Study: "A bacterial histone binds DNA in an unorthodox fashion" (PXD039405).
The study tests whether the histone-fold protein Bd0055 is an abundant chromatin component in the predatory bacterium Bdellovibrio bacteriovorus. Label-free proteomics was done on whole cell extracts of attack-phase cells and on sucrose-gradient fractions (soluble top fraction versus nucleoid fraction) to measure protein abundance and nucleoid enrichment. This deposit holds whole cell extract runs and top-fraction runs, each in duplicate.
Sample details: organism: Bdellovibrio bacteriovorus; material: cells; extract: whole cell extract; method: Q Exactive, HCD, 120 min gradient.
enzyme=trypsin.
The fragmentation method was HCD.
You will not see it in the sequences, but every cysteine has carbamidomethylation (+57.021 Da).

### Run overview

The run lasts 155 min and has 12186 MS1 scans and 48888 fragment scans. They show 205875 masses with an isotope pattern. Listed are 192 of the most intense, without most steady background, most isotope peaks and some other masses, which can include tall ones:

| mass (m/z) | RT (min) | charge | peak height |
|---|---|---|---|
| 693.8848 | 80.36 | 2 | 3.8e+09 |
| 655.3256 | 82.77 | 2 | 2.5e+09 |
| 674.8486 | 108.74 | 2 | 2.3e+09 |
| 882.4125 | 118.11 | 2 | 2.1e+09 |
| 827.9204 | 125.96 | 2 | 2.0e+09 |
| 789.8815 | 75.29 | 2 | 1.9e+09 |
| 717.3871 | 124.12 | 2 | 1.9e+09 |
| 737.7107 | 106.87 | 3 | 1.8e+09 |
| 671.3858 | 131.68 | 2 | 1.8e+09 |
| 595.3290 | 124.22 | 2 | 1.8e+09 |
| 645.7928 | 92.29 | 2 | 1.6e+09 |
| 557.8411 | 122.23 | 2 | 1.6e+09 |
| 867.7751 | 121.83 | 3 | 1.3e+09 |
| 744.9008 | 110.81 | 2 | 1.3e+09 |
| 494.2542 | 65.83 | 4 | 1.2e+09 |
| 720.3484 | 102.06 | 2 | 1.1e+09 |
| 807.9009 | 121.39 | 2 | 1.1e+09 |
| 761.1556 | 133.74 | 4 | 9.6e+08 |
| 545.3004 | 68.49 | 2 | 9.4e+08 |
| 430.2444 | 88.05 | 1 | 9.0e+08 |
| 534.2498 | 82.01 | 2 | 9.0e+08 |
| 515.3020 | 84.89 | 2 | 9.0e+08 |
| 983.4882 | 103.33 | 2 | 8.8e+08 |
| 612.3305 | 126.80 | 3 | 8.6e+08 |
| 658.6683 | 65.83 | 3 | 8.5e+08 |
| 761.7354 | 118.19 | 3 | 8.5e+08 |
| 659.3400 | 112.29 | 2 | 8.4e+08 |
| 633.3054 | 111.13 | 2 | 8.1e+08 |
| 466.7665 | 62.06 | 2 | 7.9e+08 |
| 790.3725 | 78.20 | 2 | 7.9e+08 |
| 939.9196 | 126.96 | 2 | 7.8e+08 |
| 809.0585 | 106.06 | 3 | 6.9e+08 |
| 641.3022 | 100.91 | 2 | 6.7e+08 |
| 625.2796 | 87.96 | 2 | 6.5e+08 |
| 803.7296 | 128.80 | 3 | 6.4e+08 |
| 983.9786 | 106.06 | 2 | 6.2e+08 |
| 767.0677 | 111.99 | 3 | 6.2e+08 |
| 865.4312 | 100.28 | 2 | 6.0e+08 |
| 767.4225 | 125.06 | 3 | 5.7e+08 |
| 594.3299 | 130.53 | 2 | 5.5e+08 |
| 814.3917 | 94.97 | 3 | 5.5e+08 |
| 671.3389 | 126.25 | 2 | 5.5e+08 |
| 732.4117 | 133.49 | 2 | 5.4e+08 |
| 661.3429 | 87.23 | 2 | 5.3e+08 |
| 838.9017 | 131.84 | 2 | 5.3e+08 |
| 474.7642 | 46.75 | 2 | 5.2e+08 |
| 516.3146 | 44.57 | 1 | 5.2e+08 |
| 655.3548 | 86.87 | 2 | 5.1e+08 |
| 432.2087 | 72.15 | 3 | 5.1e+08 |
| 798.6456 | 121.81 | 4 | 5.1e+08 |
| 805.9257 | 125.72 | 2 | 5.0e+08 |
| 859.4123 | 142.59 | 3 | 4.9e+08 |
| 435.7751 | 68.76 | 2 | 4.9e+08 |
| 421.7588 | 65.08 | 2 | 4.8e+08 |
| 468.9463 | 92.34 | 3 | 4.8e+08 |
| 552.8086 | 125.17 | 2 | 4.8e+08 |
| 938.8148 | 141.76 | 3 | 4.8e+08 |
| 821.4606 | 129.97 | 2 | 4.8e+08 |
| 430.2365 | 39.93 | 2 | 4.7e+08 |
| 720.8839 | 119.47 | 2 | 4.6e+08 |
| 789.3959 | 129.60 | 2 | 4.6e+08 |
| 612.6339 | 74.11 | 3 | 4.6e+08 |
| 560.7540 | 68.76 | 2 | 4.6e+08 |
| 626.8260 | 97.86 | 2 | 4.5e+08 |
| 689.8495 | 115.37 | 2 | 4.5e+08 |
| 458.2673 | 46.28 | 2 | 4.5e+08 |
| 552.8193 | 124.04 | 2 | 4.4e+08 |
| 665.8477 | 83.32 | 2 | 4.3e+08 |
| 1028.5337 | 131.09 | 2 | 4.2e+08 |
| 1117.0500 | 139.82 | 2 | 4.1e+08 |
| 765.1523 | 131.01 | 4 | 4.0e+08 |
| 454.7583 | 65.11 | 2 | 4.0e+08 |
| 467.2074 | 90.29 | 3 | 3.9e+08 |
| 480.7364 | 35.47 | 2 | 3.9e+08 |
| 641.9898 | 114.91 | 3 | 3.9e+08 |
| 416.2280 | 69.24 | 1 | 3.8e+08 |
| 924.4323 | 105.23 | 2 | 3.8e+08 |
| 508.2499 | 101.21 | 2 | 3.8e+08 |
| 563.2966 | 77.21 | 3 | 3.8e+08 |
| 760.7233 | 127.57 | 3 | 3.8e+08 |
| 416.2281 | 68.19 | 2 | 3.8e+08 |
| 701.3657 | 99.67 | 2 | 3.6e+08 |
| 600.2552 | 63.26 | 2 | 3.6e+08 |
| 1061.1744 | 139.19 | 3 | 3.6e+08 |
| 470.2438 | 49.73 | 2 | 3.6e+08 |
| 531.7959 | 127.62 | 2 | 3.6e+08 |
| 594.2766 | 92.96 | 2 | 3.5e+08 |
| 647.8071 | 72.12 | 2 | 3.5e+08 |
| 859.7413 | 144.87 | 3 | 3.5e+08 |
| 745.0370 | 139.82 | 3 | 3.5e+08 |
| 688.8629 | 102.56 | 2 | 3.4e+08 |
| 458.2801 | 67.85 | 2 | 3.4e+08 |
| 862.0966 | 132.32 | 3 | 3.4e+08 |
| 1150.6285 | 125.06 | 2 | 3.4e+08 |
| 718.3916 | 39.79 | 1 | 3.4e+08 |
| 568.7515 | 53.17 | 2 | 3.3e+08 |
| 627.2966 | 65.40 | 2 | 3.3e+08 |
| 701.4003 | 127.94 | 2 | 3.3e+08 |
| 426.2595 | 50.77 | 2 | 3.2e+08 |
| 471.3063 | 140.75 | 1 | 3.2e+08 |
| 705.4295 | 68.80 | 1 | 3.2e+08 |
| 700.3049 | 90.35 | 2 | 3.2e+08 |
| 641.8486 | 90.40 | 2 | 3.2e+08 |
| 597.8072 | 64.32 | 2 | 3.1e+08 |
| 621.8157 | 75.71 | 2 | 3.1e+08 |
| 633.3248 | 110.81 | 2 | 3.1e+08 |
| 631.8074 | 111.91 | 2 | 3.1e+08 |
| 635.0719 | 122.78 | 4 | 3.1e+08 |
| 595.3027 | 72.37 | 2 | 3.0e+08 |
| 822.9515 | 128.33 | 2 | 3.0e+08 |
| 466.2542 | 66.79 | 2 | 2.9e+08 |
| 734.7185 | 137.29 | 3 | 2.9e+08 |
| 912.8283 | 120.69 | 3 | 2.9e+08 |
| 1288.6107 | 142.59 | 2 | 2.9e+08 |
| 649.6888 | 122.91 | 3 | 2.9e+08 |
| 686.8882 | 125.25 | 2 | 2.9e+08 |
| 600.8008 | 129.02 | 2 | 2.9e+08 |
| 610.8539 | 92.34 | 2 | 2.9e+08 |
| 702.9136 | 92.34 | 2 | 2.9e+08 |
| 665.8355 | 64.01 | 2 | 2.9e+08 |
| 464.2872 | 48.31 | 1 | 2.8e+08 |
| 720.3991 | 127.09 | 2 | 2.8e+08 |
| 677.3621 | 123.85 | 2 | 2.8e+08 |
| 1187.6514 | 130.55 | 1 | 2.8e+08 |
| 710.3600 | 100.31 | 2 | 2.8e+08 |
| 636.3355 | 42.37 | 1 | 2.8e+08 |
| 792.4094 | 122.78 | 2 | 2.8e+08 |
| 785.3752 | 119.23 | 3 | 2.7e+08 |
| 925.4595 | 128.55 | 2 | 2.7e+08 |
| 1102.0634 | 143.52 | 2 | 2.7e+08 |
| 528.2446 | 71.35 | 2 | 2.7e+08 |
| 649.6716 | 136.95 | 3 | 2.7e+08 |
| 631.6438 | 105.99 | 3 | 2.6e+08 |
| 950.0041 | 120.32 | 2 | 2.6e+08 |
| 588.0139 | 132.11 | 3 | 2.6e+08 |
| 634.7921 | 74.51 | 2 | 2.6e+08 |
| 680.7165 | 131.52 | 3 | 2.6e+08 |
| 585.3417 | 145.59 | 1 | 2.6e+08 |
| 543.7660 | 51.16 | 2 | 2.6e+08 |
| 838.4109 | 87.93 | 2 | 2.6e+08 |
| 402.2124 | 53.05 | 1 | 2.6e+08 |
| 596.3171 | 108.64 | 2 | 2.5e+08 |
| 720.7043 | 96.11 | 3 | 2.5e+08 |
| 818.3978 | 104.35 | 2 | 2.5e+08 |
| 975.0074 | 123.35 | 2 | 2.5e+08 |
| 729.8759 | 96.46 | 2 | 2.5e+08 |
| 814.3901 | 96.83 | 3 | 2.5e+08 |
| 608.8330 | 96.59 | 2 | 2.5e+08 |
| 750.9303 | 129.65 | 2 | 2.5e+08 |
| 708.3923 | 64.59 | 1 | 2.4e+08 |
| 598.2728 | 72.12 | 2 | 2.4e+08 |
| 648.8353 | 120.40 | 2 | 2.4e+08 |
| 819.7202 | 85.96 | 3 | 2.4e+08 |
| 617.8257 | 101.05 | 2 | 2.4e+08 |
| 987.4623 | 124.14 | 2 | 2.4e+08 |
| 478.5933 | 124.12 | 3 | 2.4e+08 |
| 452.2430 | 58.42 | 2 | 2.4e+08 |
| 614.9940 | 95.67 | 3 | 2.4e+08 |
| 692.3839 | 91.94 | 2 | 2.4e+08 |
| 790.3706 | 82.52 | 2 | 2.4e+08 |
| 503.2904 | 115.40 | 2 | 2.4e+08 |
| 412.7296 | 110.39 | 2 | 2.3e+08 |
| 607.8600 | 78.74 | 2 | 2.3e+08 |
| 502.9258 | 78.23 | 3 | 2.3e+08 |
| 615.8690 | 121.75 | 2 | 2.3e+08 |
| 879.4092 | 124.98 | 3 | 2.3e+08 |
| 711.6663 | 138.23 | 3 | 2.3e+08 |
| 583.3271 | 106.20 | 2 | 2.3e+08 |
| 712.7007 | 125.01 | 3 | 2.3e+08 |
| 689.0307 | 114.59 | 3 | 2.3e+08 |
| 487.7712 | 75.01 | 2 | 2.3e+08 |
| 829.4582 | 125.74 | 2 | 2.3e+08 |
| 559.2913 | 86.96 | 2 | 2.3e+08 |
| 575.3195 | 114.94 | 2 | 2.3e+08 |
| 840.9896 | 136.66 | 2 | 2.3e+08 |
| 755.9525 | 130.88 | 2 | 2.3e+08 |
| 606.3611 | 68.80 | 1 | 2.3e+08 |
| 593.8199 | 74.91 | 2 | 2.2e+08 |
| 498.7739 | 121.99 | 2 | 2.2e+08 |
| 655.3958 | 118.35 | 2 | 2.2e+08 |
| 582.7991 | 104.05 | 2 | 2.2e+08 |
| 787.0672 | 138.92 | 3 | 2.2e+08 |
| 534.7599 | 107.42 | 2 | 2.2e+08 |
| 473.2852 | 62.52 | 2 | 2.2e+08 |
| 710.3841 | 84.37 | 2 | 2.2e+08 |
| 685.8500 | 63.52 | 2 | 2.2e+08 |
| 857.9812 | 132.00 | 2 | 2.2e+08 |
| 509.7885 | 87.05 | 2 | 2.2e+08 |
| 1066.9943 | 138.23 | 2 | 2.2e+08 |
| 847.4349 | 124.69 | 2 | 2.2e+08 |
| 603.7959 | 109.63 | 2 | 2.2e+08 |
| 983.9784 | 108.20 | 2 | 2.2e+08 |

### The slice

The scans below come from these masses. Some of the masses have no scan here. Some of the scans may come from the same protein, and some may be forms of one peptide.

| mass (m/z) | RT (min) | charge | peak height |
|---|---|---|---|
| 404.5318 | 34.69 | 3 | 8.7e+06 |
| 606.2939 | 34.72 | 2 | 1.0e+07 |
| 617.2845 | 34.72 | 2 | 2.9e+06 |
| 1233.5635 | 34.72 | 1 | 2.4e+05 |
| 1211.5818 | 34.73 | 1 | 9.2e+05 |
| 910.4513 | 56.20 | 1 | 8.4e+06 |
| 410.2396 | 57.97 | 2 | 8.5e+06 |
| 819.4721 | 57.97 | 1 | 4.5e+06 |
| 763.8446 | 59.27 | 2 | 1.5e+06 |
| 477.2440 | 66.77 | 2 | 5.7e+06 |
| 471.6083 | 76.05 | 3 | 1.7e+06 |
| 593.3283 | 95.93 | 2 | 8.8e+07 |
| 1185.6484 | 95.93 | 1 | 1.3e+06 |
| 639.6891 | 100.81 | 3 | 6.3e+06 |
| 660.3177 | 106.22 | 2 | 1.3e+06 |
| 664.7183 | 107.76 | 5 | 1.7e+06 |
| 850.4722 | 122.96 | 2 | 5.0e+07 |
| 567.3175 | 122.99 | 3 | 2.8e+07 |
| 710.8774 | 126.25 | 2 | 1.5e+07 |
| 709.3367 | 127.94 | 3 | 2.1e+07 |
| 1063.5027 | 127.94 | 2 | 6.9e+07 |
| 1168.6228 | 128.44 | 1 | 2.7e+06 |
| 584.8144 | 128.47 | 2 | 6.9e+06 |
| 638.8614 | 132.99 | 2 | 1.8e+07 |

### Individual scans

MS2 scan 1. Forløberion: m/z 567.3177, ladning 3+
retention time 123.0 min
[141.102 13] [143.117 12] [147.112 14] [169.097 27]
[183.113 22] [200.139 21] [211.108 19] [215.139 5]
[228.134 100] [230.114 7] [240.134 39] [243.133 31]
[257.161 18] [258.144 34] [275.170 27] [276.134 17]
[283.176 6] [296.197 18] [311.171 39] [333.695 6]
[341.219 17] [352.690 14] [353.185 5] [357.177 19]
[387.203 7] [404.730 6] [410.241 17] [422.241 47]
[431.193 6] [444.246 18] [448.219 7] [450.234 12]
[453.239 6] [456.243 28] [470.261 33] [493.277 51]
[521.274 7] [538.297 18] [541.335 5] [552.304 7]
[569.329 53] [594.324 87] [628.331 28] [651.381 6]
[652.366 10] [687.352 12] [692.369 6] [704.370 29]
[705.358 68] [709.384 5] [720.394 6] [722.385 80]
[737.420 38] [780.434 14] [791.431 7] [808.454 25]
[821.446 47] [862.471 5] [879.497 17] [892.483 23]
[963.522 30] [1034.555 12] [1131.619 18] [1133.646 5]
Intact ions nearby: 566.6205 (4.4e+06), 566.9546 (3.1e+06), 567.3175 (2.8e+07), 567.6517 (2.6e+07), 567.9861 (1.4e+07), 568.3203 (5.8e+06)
Annotation: 228.134 is b2 | 594.324 is y5 | 722.385 is y6 | 705.358 is y6-NH3 | 569.329 is b5 | 493.277 is y4 | 821.446 is y7 | 422.241 is y3 | 240.134 is int. PAA | 311.171 is int. PAAA | 737.420 is b7 | 258.144 is y2-NH3 | 470.261 is b4 | 243.133 is int. IE | 963.522 is y9 | 704.370 is y6-H2O | 456.243 is int. NIEV | 275.170 is y2 | 169.097 is int. PA | 808.454 is b8 | 892.483 is y8 | 200.139 is a2 | 357.177 is int. NIE | 211.108 is b2-NH3 | 1131.619 is y11 | 538.297 is int. PAAAVQ | 257.161 is y2-H2O | 276.134 is int. FQ | 341.219 is b3 | 410.241 is int. PAAAV | 879.497 is b9 | 147.112 is y1 | 352.690 is y6-H2O(2+) | 141.102 is int. PA-CO | 1034.555 is y10 | 448.219 is int. QTAF | 230.114 is int. QT | 552.304 is b5-NH3 | 791.431 is b8-NH3 | 720.394 is b7-NH3 | 453.239 is b4-NH3 | 353.185 is y6-NH3(2+) | 541.335 is a5 | 862.471 is b9-NH3 | 215.139 is int. IE-CO
Call: LNIEVPAAAVQTAFQK [near certain]

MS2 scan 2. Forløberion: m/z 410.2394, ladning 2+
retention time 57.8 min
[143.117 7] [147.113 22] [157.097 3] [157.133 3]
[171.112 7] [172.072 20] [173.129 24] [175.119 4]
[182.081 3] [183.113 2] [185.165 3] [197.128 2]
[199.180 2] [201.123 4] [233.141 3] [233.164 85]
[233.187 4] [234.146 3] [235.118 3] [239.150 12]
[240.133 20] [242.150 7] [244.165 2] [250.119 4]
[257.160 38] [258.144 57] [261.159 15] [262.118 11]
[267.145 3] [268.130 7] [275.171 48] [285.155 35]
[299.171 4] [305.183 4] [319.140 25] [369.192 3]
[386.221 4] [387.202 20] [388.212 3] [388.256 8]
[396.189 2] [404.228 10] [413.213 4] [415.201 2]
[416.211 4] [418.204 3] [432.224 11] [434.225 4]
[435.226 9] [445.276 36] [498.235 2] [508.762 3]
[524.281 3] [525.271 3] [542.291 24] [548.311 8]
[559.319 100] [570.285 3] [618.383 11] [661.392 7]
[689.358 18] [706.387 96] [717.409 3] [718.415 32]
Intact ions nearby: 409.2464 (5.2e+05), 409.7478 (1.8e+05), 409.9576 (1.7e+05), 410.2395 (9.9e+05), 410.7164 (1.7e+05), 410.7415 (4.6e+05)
Annotation: 559.319 is y5 | 706.387 is y6 | 233.164 is a2 | 258.144 is y2-NH3 | 275.171 is y2 | 257.160 is y2-H2O | 445.276 is y4 | 285.155 is int. NGI | 319.140 is int. FNG | 542.291 is y5-NH3 | 147.113 is y1 | 172.072 is int. NG | 689.358 is y6-NH3 | 261.159 is b2 | 262.118 is int. FN | 432.224 is b4 | 404.228 is a4 | 388.256 is y3 | 143.117 is int. GI-CO | 171.112 is int. GI | 242.150 is int. IQ | 299.171 is int. GIQ | 413.213 is int. NGIQ | 415.201 is b4-NH3
Call: IFNGIQK [near certain]

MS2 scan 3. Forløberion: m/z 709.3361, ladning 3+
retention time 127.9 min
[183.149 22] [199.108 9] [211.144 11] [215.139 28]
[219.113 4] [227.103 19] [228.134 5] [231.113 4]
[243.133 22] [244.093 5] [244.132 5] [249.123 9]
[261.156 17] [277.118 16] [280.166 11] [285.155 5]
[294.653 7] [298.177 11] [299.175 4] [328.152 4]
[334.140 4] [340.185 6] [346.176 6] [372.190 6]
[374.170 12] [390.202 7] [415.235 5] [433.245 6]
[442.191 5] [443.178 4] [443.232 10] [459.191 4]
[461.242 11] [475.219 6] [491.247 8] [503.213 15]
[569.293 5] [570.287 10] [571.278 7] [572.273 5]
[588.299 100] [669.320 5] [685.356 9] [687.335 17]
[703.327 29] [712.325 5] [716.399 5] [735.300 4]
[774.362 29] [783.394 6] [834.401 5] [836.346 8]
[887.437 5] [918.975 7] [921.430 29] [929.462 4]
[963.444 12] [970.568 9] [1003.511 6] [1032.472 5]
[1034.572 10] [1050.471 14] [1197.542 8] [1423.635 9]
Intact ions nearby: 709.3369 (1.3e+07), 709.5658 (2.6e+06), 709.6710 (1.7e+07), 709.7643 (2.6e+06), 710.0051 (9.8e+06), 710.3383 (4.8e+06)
Annotation: 588.299 is y5 | 703.327 is y6 | 921.430 is y8 | 774.362 is y7 | 215.139 is a2 | 183.149 is int. PI-CO | 243.133 is b2 | 227.103 is int. EP | 687.335 is int. PISYPE | 261.156 is y2 | 277.118 is int. EF | 503.213 is int. PEFE | 1050.471 is y9 | 374.170 is int. PEF | 211.144 is int. PI | 298.177 is int. PIS | 280.166 is int. PIS-H2O | 461.242 is int. PISY | 570.287 is y5-H2O | 1423.635 is y12 | 199.108 is int. PT | 685.356 is b6-H2O | 249.123 is int. EF-CO | 491.247 is y4 | 1197.542 is y10 | 294.653 is y5(2+) | 571.278 is y5-NH3 | 390.202 is y3 | 372.190 is y3-H2O | 340.185 is b3 | 442.191 is int. PTEN | 1032.472 is y9-H2O | 712.325 is y12(2+) | 244.093 is int. EN | 244.132 is y2-NH3 | 328.152 is int. PTE | 443.178 is int. DPTE | 929.462 is b8 | 334.140 is int. FAD | 219.113 is int. FA
Call: LEPISYPEFEFADPTENK [near certain]

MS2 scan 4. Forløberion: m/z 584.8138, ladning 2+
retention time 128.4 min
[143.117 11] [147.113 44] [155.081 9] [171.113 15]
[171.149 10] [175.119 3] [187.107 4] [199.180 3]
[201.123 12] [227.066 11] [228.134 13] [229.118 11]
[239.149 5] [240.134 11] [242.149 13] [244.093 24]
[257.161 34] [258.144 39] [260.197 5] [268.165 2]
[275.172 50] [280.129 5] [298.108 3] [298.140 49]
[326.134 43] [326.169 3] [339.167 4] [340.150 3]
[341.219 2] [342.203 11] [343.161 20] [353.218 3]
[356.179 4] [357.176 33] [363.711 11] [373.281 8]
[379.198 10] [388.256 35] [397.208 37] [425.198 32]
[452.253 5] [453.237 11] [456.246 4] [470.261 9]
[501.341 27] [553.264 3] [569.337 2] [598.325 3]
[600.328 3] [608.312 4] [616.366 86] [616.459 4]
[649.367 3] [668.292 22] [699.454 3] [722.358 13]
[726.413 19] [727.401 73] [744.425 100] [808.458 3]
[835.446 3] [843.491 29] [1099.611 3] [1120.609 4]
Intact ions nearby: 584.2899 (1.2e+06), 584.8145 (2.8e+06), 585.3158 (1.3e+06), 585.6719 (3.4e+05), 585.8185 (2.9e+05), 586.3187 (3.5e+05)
Annotation: 744.425 is y6 | 616.366 is y5 | 727.401 is y6-NH3 | 275.172 is y2 | 298.140 is a3 | 147.113 is y1 | 326.134 is b3 | 258.144 is y2-NH3 | 397.208 is a4 | 388.256 is y3 | 257.161 is y2-H2O | 357.176 is int. QDL | 425.198 is b4 | 843.491 is y7 | 501.341 is y4 | 244.093 is int. QD | 668.292 is b6 | 343.161 is int. VQD | 726.413 is y6-H2O | 228.134 is int. VQ | 242.149 is int. IQ | 201.123 is int. DL-CO | 229.118 is int. DL | 227.066 is b2 | 363.711 is y6-H2O(2+) | 342.203 is int. DLI | 470.261 is int. QDLI | 456.246 is int. VQDL | 553.264 is b5
Call: [-17.0265]-QDVVQDLIQK [near certain]

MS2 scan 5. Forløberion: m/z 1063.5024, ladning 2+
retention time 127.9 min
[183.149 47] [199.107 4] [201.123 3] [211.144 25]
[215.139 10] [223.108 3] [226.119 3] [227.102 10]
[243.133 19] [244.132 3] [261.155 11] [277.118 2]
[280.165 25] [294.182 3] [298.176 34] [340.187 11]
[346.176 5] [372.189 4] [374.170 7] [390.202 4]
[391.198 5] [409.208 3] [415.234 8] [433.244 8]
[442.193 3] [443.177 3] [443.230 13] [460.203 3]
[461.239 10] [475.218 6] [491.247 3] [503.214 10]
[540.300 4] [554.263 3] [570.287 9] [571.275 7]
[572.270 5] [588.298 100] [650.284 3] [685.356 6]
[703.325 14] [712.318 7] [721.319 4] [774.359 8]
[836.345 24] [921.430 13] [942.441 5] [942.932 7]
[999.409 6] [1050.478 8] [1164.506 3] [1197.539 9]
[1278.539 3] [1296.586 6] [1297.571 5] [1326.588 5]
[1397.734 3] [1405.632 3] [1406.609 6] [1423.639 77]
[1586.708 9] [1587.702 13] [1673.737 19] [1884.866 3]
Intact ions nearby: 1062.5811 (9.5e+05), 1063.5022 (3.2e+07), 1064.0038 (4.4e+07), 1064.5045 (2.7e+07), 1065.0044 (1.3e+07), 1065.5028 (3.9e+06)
The same neutral mass as scan 3, at another charge and at about the same time. The peaks in common include that scan's y5, y6, y7, y8, y9, y10, y12 and y12(2+).
Annotation: 588.298 is y5 | 1423.639 is y12 | 183.149 is int. PI-CO | 298.176 is int. PIS | 211.144 is int. PI | 280.165 is int. PIS-H2O | 1673.737 is y14 | 243.133 is b2 | 703.325 is y6 | 1587.702 is y13+i | 921.430 is y8 | 340.187 is b3 | 261.155 is y2 | 215.139 is a2 | 227.102 is int. EP | 461.239 is int. PISY | 503.214 is int. PEFE | 570.287 is y5-H2O | 1586.708 is y13 | 1197.539 is y10 | 774.359 is y7 | 1050.478 is y9 | 571.275 is y5-NH3 | 712.318 is y12(2+) | 374.170 is int. PEF | 685.356 is b6-H2O | 1406.609 is y12-NH3 | 1326.588 is y11 | 942.441 is y16(2+) | 390.202 is y3 | 372.189 is y3-H2O | 199.107 is int. PT | 540.300 is b5 | 721.319 is int. PEFEFA | 442.193 is int. PTEN | 244.132 is y2-NH3 | 1405.632 is y12-H2O | 443.177 is int. DPTE | 491.247 is y4 | 650.284 is int. PEFEF | 201.123 is int. IS | 277.118 is int. EF
Call: LEPISYPEFEFADPTENK [near certain]

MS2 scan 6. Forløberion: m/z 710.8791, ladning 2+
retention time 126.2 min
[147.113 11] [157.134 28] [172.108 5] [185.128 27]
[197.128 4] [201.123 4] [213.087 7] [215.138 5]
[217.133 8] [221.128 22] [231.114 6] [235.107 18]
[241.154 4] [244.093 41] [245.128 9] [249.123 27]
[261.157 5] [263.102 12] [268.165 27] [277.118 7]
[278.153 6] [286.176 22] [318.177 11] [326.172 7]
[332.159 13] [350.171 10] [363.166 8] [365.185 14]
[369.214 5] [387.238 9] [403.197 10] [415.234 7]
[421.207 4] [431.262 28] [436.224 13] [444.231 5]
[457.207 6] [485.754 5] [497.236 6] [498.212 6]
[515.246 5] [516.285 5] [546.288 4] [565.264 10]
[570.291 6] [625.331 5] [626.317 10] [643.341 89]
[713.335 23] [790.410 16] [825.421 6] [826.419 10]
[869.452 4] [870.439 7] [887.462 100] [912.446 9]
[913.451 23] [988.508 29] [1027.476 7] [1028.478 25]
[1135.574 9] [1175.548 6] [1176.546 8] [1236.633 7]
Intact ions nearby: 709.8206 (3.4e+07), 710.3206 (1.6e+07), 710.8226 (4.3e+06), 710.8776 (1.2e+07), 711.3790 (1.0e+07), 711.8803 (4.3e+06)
Annotation: 887.462 is y8 | 643.341 is y6 | 988.508 is y9 | 157.134 is a2 | 431.262 is y4 | 268.165 is b3-H2O | 185.128 is b2 | 249.123 is int. TF | 286.176 is b3 | 221.128 is int. TF-CO | 790.410 is y7 | 332.159 is int. TFT-H2O | 147.113 is y1 | 318.177 is y3 | 350.171 is int. TFT | 626.317 is y6-NH3 | 1135.574 is y10 | 245.128 is int. PF | 217.133 is int. PF-CO | 1236.633 is y11 | 415.234 is b4-H2O | 870.439 is y8-NH3 | 213.087 is int. PD | 326.172 is int. PDL | 570.291 is int. PFPDL | 457.207 is int. PFPD | 231.114 is int. TF-H2O | 497.236 is int. PDLGN | 261.157 is y2 | 625.331 is y6-H2O | 516.285 is b5-H2O | 444.231 is y8(2+) | 215.138 is int. LT | 485.754 is y9-H2O(2+) | 197.128 is int. LT-H2O | 546.288 is y5 | 869.452 is y8-H2O
Call: ALTFTPFPDLGNK [near certain]
Further peaks fit a co-eluting peptide: AGDFDSLFEASMK (2+), giving 244.093 is b3 | 278.153 is y2 | 365.185 is y3 | 436.224 is y4 | 565.264 is y5 | 825.421 is y7 | 912.446 is y8 | 1027.476 is y9

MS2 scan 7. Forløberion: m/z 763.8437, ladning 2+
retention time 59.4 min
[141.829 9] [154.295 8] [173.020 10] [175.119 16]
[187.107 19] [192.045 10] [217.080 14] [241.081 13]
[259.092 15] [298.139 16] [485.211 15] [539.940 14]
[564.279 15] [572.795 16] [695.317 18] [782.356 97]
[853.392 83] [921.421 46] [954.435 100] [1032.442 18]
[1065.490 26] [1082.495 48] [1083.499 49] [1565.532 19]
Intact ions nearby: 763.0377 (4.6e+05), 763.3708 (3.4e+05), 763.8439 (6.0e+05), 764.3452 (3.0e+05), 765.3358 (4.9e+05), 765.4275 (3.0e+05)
Annotation: 954.435 is y9 | 782.356 is y7 | 853.392 is y8 | 1083.499 is y10+i | 1082.495 is y10 | 187.107 is b2 | 695.317 is y6 | 298.139 is b3-H2O | 564.279 is y5 | 259.092 is int. EE | 217.080 is int. SE | 241.081 is int. EE-H2O
Call: VSEEQTASMGCSIK [near certain]

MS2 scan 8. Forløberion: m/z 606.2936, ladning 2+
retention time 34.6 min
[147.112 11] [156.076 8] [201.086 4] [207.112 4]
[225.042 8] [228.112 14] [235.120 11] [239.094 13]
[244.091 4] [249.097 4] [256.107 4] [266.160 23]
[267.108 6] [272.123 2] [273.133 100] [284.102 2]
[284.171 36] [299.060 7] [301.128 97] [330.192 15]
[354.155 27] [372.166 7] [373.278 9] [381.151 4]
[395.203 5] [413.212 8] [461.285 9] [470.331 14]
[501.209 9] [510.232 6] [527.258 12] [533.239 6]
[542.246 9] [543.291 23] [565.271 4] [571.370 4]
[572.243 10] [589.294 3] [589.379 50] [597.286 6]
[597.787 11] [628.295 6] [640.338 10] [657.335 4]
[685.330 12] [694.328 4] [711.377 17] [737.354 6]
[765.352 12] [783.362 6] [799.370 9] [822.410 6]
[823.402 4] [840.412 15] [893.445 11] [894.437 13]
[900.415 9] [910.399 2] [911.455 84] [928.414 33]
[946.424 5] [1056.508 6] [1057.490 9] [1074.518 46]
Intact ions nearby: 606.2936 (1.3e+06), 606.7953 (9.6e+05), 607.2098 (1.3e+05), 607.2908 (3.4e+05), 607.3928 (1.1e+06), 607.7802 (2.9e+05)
Annotation: 273.133 is a2 | 301.128 is b2 | 911.455 is y8 | 1074.518 is y9 | 284.171 is y2 | 928.414 is b8 | 354.155 is b3-H2O | 266.160 is y2-H2O | 711.377 is y6 | 840.412 is y7 | 894.437 is y8-NH3 | 527.258 is y4 | 685.330 is b6 | 147.112 is y1 | 893.445 is y8-H2O | 572.243 is b5 | 640.338 is y5 | 799.370 is b7 | 1057.490 is y9-NH3 | 900.415 is a8 | 501.209 is b4 | 413.212 is y3 | 372.166 is b3 | 1056.508 is y9-H2O | 267.108 is int. EH | 597.286 is prec-H2O(2+) | 533.239 is b9(2+) | 822.410 is y7-H2O | 510.232 is y4-NH3 | 395.203 is y3-H2O | 201.086 is int. AE | 381.151 is int. NEH | 249.097 is int. EH-H2O | 244.091 is int. NE | 657.335 is a6 | 910.399 is b8-H2O | 272.123 is int. AEA
Call: HYAEALNEHK [near certain]

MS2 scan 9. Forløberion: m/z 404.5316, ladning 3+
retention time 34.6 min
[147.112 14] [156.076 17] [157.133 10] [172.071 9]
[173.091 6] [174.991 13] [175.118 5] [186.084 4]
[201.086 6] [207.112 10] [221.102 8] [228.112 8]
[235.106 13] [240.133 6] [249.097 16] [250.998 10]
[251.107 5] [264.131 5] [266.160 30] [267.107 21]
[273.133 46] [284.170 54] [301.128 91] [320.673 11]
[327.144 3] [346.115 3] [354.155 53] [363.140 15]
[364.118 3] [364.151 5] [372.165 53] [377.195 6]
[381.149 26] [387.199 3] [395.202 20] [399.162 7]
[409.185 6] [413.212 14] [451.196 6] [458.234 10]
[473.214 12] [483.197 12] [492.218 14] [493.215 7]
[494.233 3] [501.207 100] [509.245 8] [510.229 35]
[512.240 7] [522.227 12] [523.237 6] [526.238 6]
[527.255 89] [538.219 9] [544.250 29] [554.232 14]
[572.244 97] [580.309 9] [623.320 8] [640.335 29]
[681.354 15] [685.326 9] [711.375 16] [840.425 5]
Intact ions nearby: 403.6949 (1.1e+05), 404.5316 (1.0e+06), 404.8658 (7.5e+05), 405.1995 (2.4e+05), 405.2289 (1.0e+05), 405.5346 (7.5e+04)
The same neutral mass as scan 8, in a different charge state and at about the same time. Recurring here: that scan's b6, y1, y2, y3, y4, y5, y6 and y7.
Annotation: 501.207 is b4 | 572.244 is b5 | 301.128 is b2 | 527.255 is y4 | 284.170 is y2 | 372.165 is b3 | 354.155 is b3-H2O | 273.133 is a2 | 510.229 is y4-NH3 | 266.160 is y2-H2O | 544.250 is a5 | 640.335 is y5 | 381.149 is int. NEH | 267.107 is int. EH | 395.202 is y3-H2O | 711.375 is y6 | 249.097 is int. EH-H2O | 363.140 is int. NEH-H2O | 413.212 is y3 | 147.112 is y1 | 554.232 is b5-H2O | 235.106 is int. YA | 483.197 is b4-H2O | 473.214 is a4 | 320.673 is y5(2+) | 207.112 is y3(2+) | 685.326 is b6 | 509.245 is y4-H2O | 173.091 is int. AE-CO | 201.086 is int. AE | 251.107 is b4(2+) | 264.131 is y4(2+) | 364.151 is int. YAE | 840.425 is y7 | 494.233 is int. LNEH
Call: HYAEALNEHK [near certain]

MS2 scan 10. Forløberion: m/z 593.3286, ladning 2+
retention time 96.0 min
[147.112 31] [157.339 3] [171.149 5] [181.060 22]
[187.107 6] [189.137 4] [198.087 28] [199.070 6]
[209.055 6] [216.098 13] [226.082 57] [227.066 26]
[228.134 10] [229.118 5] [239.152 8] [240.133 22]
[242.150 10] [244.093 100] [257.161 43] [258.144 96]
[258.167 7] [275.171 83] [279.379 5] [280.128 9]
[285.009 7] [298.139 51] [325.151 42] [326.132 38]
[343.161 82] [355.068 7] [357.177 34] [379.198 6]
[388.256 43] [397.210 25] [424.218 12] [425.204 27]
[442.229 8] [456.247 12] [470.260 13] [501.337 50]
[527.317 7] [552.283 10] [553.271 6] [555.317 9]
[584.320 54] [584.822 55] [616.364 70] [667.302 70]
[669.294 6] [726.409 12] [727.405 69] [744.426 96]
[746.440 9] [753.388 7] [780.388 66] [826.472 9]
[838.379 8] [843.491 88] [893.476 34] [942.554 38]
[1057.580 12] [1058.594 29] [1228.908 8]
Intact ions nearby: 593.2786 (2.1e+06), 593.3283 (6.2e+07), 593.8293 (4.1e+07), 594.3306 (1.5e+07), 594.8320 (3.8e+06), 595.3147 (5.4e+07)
Against scan 4, the neutral mass is about 17.03 Da heavier. The peaks in common include scan 4's y1, y2, y3, y4, y5, y6 and y7. Shifted by that mass: that scan's b2 to 244.093, b3 to 343.161, b4 to 442.229.
Annotation: 244.093 is b2 | 744.426 is y6 | 258.144 is y2-NH3 | 843.491 is y7 | 275.171 is y2 | 343.161 is b3 | 667.302 is b6-H2O | 616.364 is y5 | 727.405 is y6-NH3 | 780.388 is b7-H2O | 226.082 is b2-H2O | 584.822 is prec-NH3(2+) | 584.320 is prec-H2O(2+) | 501.337 is y4 | 257.161 is y2-H2O | 388.256 is y3 | 325.151 is b3-H2O | 326.132 is b3-NH3 | 942.554 is y8 | 357.177 is int. QDL | 893.476 is b8-H2O | 147.112 is y1 | 425.204 is b4-NH3 | 227.066 is b2-NH3 | 470.260 is int. QDLI | 216.098 is a2 | 1057.580 is y9 | 726.409 is y6-H2O | 456.247 is int. VQDL | 424.218 is b4-H2O | 228.134 is int. VQ | 242.150 is int. IQ | 552.283 is b5-H2O | 826.472 is y7-NH3 | 442.229 is b4 | 229.118 is int. DL
Call: QDVVQDLIQK [near certain]

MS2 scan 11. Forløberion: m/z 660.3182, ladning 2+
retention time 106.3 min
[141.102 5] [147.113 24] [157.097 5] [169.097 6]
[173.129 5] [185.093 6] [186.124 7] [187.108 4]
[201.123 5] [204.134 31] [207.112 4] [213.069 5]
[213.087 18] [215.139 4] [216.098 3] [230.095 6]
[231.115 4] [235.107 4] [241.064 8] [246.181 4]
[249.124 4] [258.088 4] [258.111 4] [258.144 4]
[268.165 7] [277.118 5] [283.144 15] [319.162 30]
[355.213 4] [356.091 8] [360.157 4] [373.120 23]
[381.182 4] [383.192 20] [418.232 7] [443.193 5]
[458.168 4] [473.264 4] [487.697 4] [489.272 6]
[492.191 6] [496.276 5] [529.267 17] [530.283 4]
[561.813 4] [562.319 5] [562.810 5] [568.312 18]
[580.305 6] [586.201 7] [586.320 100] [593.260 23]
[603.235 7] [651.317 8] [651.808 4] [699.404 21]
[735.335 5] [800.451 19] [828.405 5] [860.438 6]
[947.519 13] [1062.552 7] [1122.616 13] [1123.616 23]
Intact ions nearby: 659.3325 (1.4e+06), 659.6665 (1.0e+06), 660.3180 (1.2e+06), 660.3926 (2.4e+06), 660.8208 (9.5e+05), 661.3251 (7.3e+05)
Annotation: 586.320 is y6 | 204.134 is y2 | 319.162 is y3 | 147.113 is y1 | 373.120 is b3 | 699.404 is y7 | 383.192 is int. PAVD | 800.451 is y8 | 568.312 is y6-H2O | 213.087 is int. PD | 947.519 is y9 | 651.317 is prec-H2O(2+) | 1062.552 is y10 | 268.165 is int. PAV | 603.235 is b5-H2O | 418.232 is y4 | 186.124 is y2-H2O | 230.095 is a2 | 185.093 is int. PD-CO | 169.097 is int. PA | 489.272 is y5 | 580.305 is y11(2+) | 141.102 is int. PA-CO | 651.808 is prec-NH3(2+) | 187.108 is y2-NH3 | 215.139 is int. TL | 231.115 is int. FT-H2O | 360.157 is int. PDF | 258.088 is b2 | 249.124 is int. FT
Call: CPDFTLPAVDGK [near certain]

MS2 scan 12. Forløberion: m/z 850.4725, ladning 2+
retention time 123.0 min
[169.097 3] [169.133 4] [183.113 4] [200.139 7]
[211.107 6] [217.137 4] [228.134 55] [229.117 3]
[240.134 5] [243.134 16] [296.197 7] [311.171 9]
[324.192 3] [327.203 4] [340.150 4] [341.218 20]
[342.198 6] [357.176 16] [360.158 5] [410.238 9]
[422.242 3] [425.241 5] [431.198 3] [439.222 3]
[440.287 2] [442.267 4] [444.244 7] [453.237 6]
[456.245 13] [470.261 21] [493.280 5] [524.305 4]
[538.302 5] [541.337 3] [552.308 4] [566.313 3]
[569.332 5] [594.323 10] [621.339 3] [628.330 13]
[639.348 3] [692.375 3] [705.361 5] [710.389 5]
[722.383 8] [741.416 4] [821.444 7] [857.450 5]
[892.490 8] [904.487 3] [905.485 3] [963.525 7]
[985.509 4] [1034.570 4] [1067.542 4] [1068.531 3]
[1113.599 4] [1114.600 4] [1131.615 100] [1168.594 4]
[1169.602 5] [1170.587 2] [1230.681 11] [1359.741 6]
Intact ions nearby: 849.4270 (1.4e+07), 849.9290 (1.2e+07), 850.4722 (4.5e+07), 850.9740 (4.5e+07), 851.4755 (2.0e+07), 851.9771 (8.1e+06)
Same neutral mass as scan 1, at another charge and at about the same time. The peaks in common include that scan's y4, y5, y6, y7, y8, y9, y10 and y11.
Annotation: 1131.615 is y11 | 228.134 is b2 | 470.261 is b4 | 341.218 is b3 | 357.176 is int. NIE | 243.134 is int. IE | 456.245 is int. NIEV | 1230.681 is y12 | 594.323 is y5 | 410.238 is int. PAAAV | 311.171 is int. PAAA | 892.490 is y8 | 722.383 is y6 | 200.139 is a2 | 821.444 is y7 | 963.525 is y9 | 453.237 is b4-NH3 | 1359.741 is y13 | 211.107 is b2-NH3 | 240.134 is int. PAA | 493.280 is y4 | 538.302 is int. PAAAVQ | 705.361 is y6-NH3 | 569.332 is b5 | 442.267 is a4 | 1114.600 is y11-NH3 | 552.308 is b5-NH3 | 1034.570 is y10 | 1113.599 is y11-H2O | 566.313 is y11(2+) | 169.097 is int. PA | 541.337 is a5 | 324.192 is b3-NH3 | 422.242 is y3 | 229.117 is int. EV
Call: LNIEVPAAAVQTAFQK [near certain]
Further peaks fit a co-eluting peptide: LMDAVTYYLPSPAEK (2+), giving 360.158 is b3 | 431.198 is b4 | 444.244 is y4 | 628.330 is y6 | 741.416 is y7 | 1067.542 is y9 | 1168.594 is y10

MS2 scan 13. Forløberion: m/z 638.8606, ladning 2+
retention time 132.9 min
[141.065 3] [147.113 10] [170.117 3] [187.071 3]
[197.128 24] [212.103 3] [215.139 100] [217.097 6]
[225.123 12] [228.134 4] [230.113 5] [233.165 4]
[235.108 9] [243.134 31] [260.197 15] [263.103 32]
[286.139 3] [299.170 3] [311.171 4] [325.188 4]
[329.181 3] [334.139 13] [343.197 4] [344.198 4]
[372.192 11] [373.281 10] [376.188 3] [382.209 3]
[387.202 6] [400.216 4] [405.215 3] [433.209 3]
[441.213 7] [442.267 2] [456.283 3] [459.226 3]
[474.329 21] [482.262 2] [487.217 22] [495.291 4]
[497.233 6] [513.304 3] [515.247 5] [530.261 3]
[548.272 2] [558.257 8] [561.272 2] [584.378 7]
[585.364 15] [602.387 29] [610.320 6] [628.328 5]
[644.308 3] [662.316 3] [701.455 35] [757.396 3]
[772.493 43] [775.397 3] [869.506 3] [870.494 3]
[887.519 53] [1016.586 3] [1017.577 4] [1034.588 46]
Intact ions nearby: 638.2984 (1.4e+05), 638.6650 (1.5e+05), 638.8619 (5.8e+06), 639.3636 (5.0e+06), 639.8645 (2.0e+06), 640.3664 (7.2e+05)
Annotation: 215.139 is a2 | 887.519 is y8 | 1034.588 is y9 | 772.493 is y7 | 701.455 is y6 | 263.103 is int. FD | 243.134 is b2 | 602.387 is y5 | 487.217 is b4-H2O | 474.329 is y4 | 585.364 is y5-NH3 | 260.197 is y2 | 334.139 is int. FDA | 225.123 is b2-H2O | 372.192 is b3-H2O | 147.113 is y1 | 373.281 is y3 | 235.108 is int. FD-CO | 558.257 is b5-H2O | 584.378 is y5-H2O | 230.113 is int. QT | 228.134 is int. VQ | 400.216 is int. AVQT | 311.171 is int. VQT-H2O | 325.188 is int. QTL-H2O | 343.197 is int. QTL | 456.283 is int. QTLL | 212.103 is int. QT-H2O | 870.494 is y8-NH3 | 286.139 is int. DAV | 869.506 is y8-H2O | 187.071 is int. DA | 376.188 is int. LFD | 329.181 is int. VQT | 299.170 is int. AVQ | 433.209 is int. FDAV | 1016.586 is y9-H2O | 442.267 is int. VQTL
Call: ELFDAVQTLLK [near certain]

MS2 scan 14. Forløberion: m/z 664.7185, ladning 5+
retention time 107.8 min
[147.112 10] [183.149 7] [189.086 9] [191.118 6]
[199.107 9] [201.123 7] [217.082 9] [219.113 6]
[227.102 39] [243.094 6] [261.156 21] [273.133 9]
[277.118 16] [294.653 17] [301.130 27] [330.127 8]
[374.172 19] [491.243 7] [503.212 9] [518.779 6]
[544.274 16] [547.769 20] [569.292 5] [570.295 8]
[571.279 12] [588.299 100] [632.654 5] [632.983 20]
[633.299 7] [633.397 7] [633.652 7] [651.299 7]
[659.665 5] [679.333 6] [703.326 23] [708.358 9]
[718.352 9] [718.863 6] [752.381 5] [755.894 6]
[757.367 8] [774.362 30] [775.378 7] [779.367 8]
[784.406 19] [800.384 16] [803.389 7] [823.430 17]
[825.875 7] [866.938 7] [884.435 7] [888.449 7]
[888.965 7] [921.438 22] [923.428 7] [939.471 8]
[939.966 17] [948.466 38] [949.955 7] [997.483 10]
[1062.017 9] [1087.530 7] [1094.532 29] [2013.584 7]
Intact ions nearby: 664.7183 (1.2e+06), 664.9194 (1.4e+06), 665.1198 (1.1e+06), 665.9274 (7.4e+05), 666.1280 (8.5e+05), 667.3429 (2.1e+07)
Annotation: 588.299 is y5 | 227.102 is int. EP | 948.466 is b16(2+) | 774.362 is y7 | 301.130 is b2 | 703.326 is y6 | 921.438 is y8 | 261.156 is y2 | 632.983 is b16(3+)+i | 374.172 is int. PEF | 294.653 is y5(2+) | 939.966 is b16-NH3(2+) | 823.430 is b14(2+) | 277.118 is int. EF | 571.279 is y5-NH3 | 147.112 is y1 | 503.212 is int. PEFE | 199.107 is int. PT | 273.133 is a2 | 718.352 is b12(2+) | 570.295 is y5-H2O | 939.471 is b16-H2O(2+) | 201.123 is int. IS | 866.938 is b15(2+) | 491.243 is y4 | 219.113 is int. FA | 191.118 is int. FA-CO | 632.654 is b16(3+)
Call: HYAEALNEHKLEPISYPEFEFADPTENK picked at isotope +1 [very likely]

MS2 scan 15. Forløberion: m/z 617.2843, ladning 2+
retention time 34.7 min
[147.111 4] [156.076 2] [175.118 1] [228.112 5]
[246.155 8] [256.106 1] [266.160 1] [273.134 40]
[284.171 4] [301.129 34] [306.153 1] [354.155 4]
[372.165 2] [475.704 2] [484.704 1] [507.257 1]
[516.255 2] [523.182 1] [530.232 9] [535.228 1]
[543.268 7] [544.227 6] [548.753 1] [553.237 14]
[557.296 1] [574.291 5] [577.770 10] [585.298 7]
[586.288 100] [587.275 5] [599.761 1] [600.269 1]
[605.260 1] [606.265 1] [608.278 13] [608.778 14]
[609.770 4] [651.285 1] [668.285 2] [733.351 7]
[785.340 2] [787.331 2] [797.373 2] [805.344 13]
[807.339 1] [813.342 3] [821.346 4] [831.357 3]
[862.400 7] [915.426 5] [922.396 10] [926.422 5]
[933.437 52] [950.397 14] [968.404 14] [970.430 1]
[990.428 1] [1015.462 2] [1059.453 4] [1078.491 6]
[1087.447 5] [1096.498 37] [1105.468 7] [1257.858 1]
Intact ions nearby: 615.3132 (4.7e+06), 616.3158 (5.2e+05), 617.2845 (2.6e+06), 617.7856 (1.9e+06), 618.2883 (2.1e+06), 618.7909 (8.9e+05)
Relative to scan 9, this peptide measures about 21.98 Da heavier. Shared peaks include scan 9's b2, b3, y1 and y2. Shifted by that mass: scan 9's b4 to 523.182, y7 to 862.400.
Annotation: 933.437 is y8 | 273.134 is a2 | 1096.498 is y9 | 301.129 is b2 | 608.778 is prec-NH3(2+) | 950.397 is b8 | 608.278 is prec-H2O(2+) | 922.396 is a8 | 862.400 is y7 | 1078.491 is y9-H2O | 544.227 is b9(2+) | 915.426 is y8-H2O | 1087.447 is b9 | 147.111 is y1 | 821.346 is b7 | 284.171 is y2 | 354.155 is b6(2+) | 1059.453 is a9 | 372.165 is b3 | 475.704 is b8(2+) | 548.753 is y9(2+) | 266.160 is y2-H2O | 535.228 is b9-H2O(2+) | 523.182 is b4
Call: HYAEALNEHK and a sodium ion in place of a proton (+21.982 Da), position not fixed by the fragments [very likely]

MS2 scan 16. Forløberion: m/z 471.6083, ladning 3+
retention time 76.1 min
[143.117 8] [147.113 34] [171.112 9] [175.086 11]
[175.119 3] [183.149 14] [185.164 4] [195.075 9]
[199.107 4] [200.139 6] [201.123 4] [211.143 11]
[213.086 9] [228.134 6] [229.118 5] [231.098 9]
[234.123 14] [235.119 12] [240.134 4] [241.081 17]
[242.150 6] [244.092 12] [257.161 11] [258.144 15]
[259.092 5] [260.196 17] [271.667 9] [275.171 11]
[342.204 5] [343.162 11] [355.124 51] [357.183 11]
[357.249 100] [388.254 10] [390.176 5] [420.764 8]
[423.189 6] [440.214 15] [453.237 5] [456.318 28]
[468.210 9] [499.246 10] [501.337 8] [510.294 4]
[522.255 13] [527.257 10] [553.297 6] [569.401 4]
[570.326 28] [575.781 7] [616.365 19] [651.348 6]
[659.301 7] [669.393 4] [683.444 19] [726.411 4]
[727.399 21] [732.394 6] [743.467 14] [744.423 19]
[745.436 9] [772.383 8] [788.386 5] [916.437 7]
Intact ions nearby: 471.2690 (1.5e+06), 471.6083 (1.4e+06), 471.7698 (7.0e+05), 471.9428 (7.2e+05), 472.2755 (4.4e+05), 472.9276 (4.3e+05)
Relative to scan 10, this peptide measures about 227.16 Da heavier. Recurring here: that scan's y1, y2, y3, y4, y5 and y6. Shifted by that mass: that scan's b3 to 570.326 (b5 here), b4 to 669.393 (b6 here).
Annotation: 147.113 is y1 | 570.326 is b5 | 727.399 is y6-NH3 | 616.365 is y5 | 744.423 is y6 | 258.144 is y2-NH3 | 343.162 is int. QDV | 211.143 is b2-NH3 | 275.171 is y2 | 257.161 is y2-H2O | 388.254 is y3 | 501.337 is y4 | 553.297 is b5-NH3 | 342.204 is int. DLI | 669.393 is b6 | 726.411 is y6-H2O
Call: VKQDVVQDLIQK [near certain]

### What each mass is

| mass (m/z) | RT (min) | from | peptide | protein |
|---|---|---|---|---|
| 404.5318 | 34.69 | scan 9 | HYAEALNEHK | tig |
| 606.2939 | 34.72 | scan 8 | HYAEALNEHK | tig |
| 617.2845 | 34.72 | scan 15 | HYAEALNEHK with a sodium ion in place of a proton (+21.982 Da) (unlocalised) | tig |
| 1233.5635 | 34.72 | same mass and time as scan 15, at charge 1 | HYAEALNEHK plus a sodium ion in place of a proton (+21.982 Da), site not determined | tig |
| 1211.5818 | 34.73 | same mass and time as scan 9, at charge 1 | HYAEALNEHK | tig |
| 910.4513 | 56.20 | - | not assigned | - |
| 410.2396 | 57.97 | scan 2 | IFNGIQK | tig |
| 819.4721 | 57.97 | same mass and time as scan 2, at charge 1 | IFNGIQK | tig |
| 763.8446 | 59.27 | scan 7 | VSEEQTASMGCSIK | Thioredoxin domain-containing protein (Q6MJL1) |
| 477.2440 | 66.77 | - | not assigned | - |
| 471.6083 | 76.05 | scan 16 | VKQDVVQDLIQK | tig |
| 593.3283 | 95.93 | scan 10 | QDVVQDLIQK | tig |
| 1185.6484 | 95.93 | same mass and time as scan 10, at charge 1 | QDVVQDLIQK | tig |
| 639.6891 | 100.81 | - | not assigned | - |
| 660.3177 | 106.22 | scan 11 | CPDFTLPAVDGK | Thioredoxin domain-containing protein (Q6MJL1) |
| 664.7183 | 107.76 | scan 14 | HYAEALNEHKLEPISYPEFEFADPTENK picked at isotope +1 | tig |
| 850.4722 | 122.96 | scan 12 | LNIEVPAAAVQTAFQK | tig |
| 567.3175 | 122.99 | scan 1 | LNIEVPAAAVQTAFQK | tig |
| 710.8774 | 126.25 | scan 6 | ALTFTPFPDLGNK | Thioredoxin domain-containing protein (Q6MJL1) |
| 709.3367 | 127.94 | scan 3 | LEPISYPEFEFADPTENK | tig |
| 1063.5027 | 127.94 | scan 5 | LEPISYPEFEFADPTENK | tig |
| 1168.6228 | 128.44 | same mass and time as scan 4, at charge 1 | [-17.0265]-QDVVQDLIQK | tig |
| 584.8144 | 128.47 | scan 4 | [-17.0265]-QDVVQDLIQK | tig |
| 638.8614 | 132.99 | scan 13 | ELFDAVQTLLK | Thioredoxin domain-containing protein (Q6MJL1) |

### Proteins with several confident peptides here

- Scans 1, 2, 3, 4, 5, 8, 9, 10, 12, 14, 15 and 16: 7 peptides of Trigger factor (tig, Q6MH01). These scans cover residues 15-37 and 62-101 of its 437 residues.
- Scans 6, 7, 11 and 13: 4 peptides of Thioredoxin domain-containing protein (Bd2764, Q6MJL1). These scans cover residues 2-26, 154-164 and 168-181 of its 183 residues.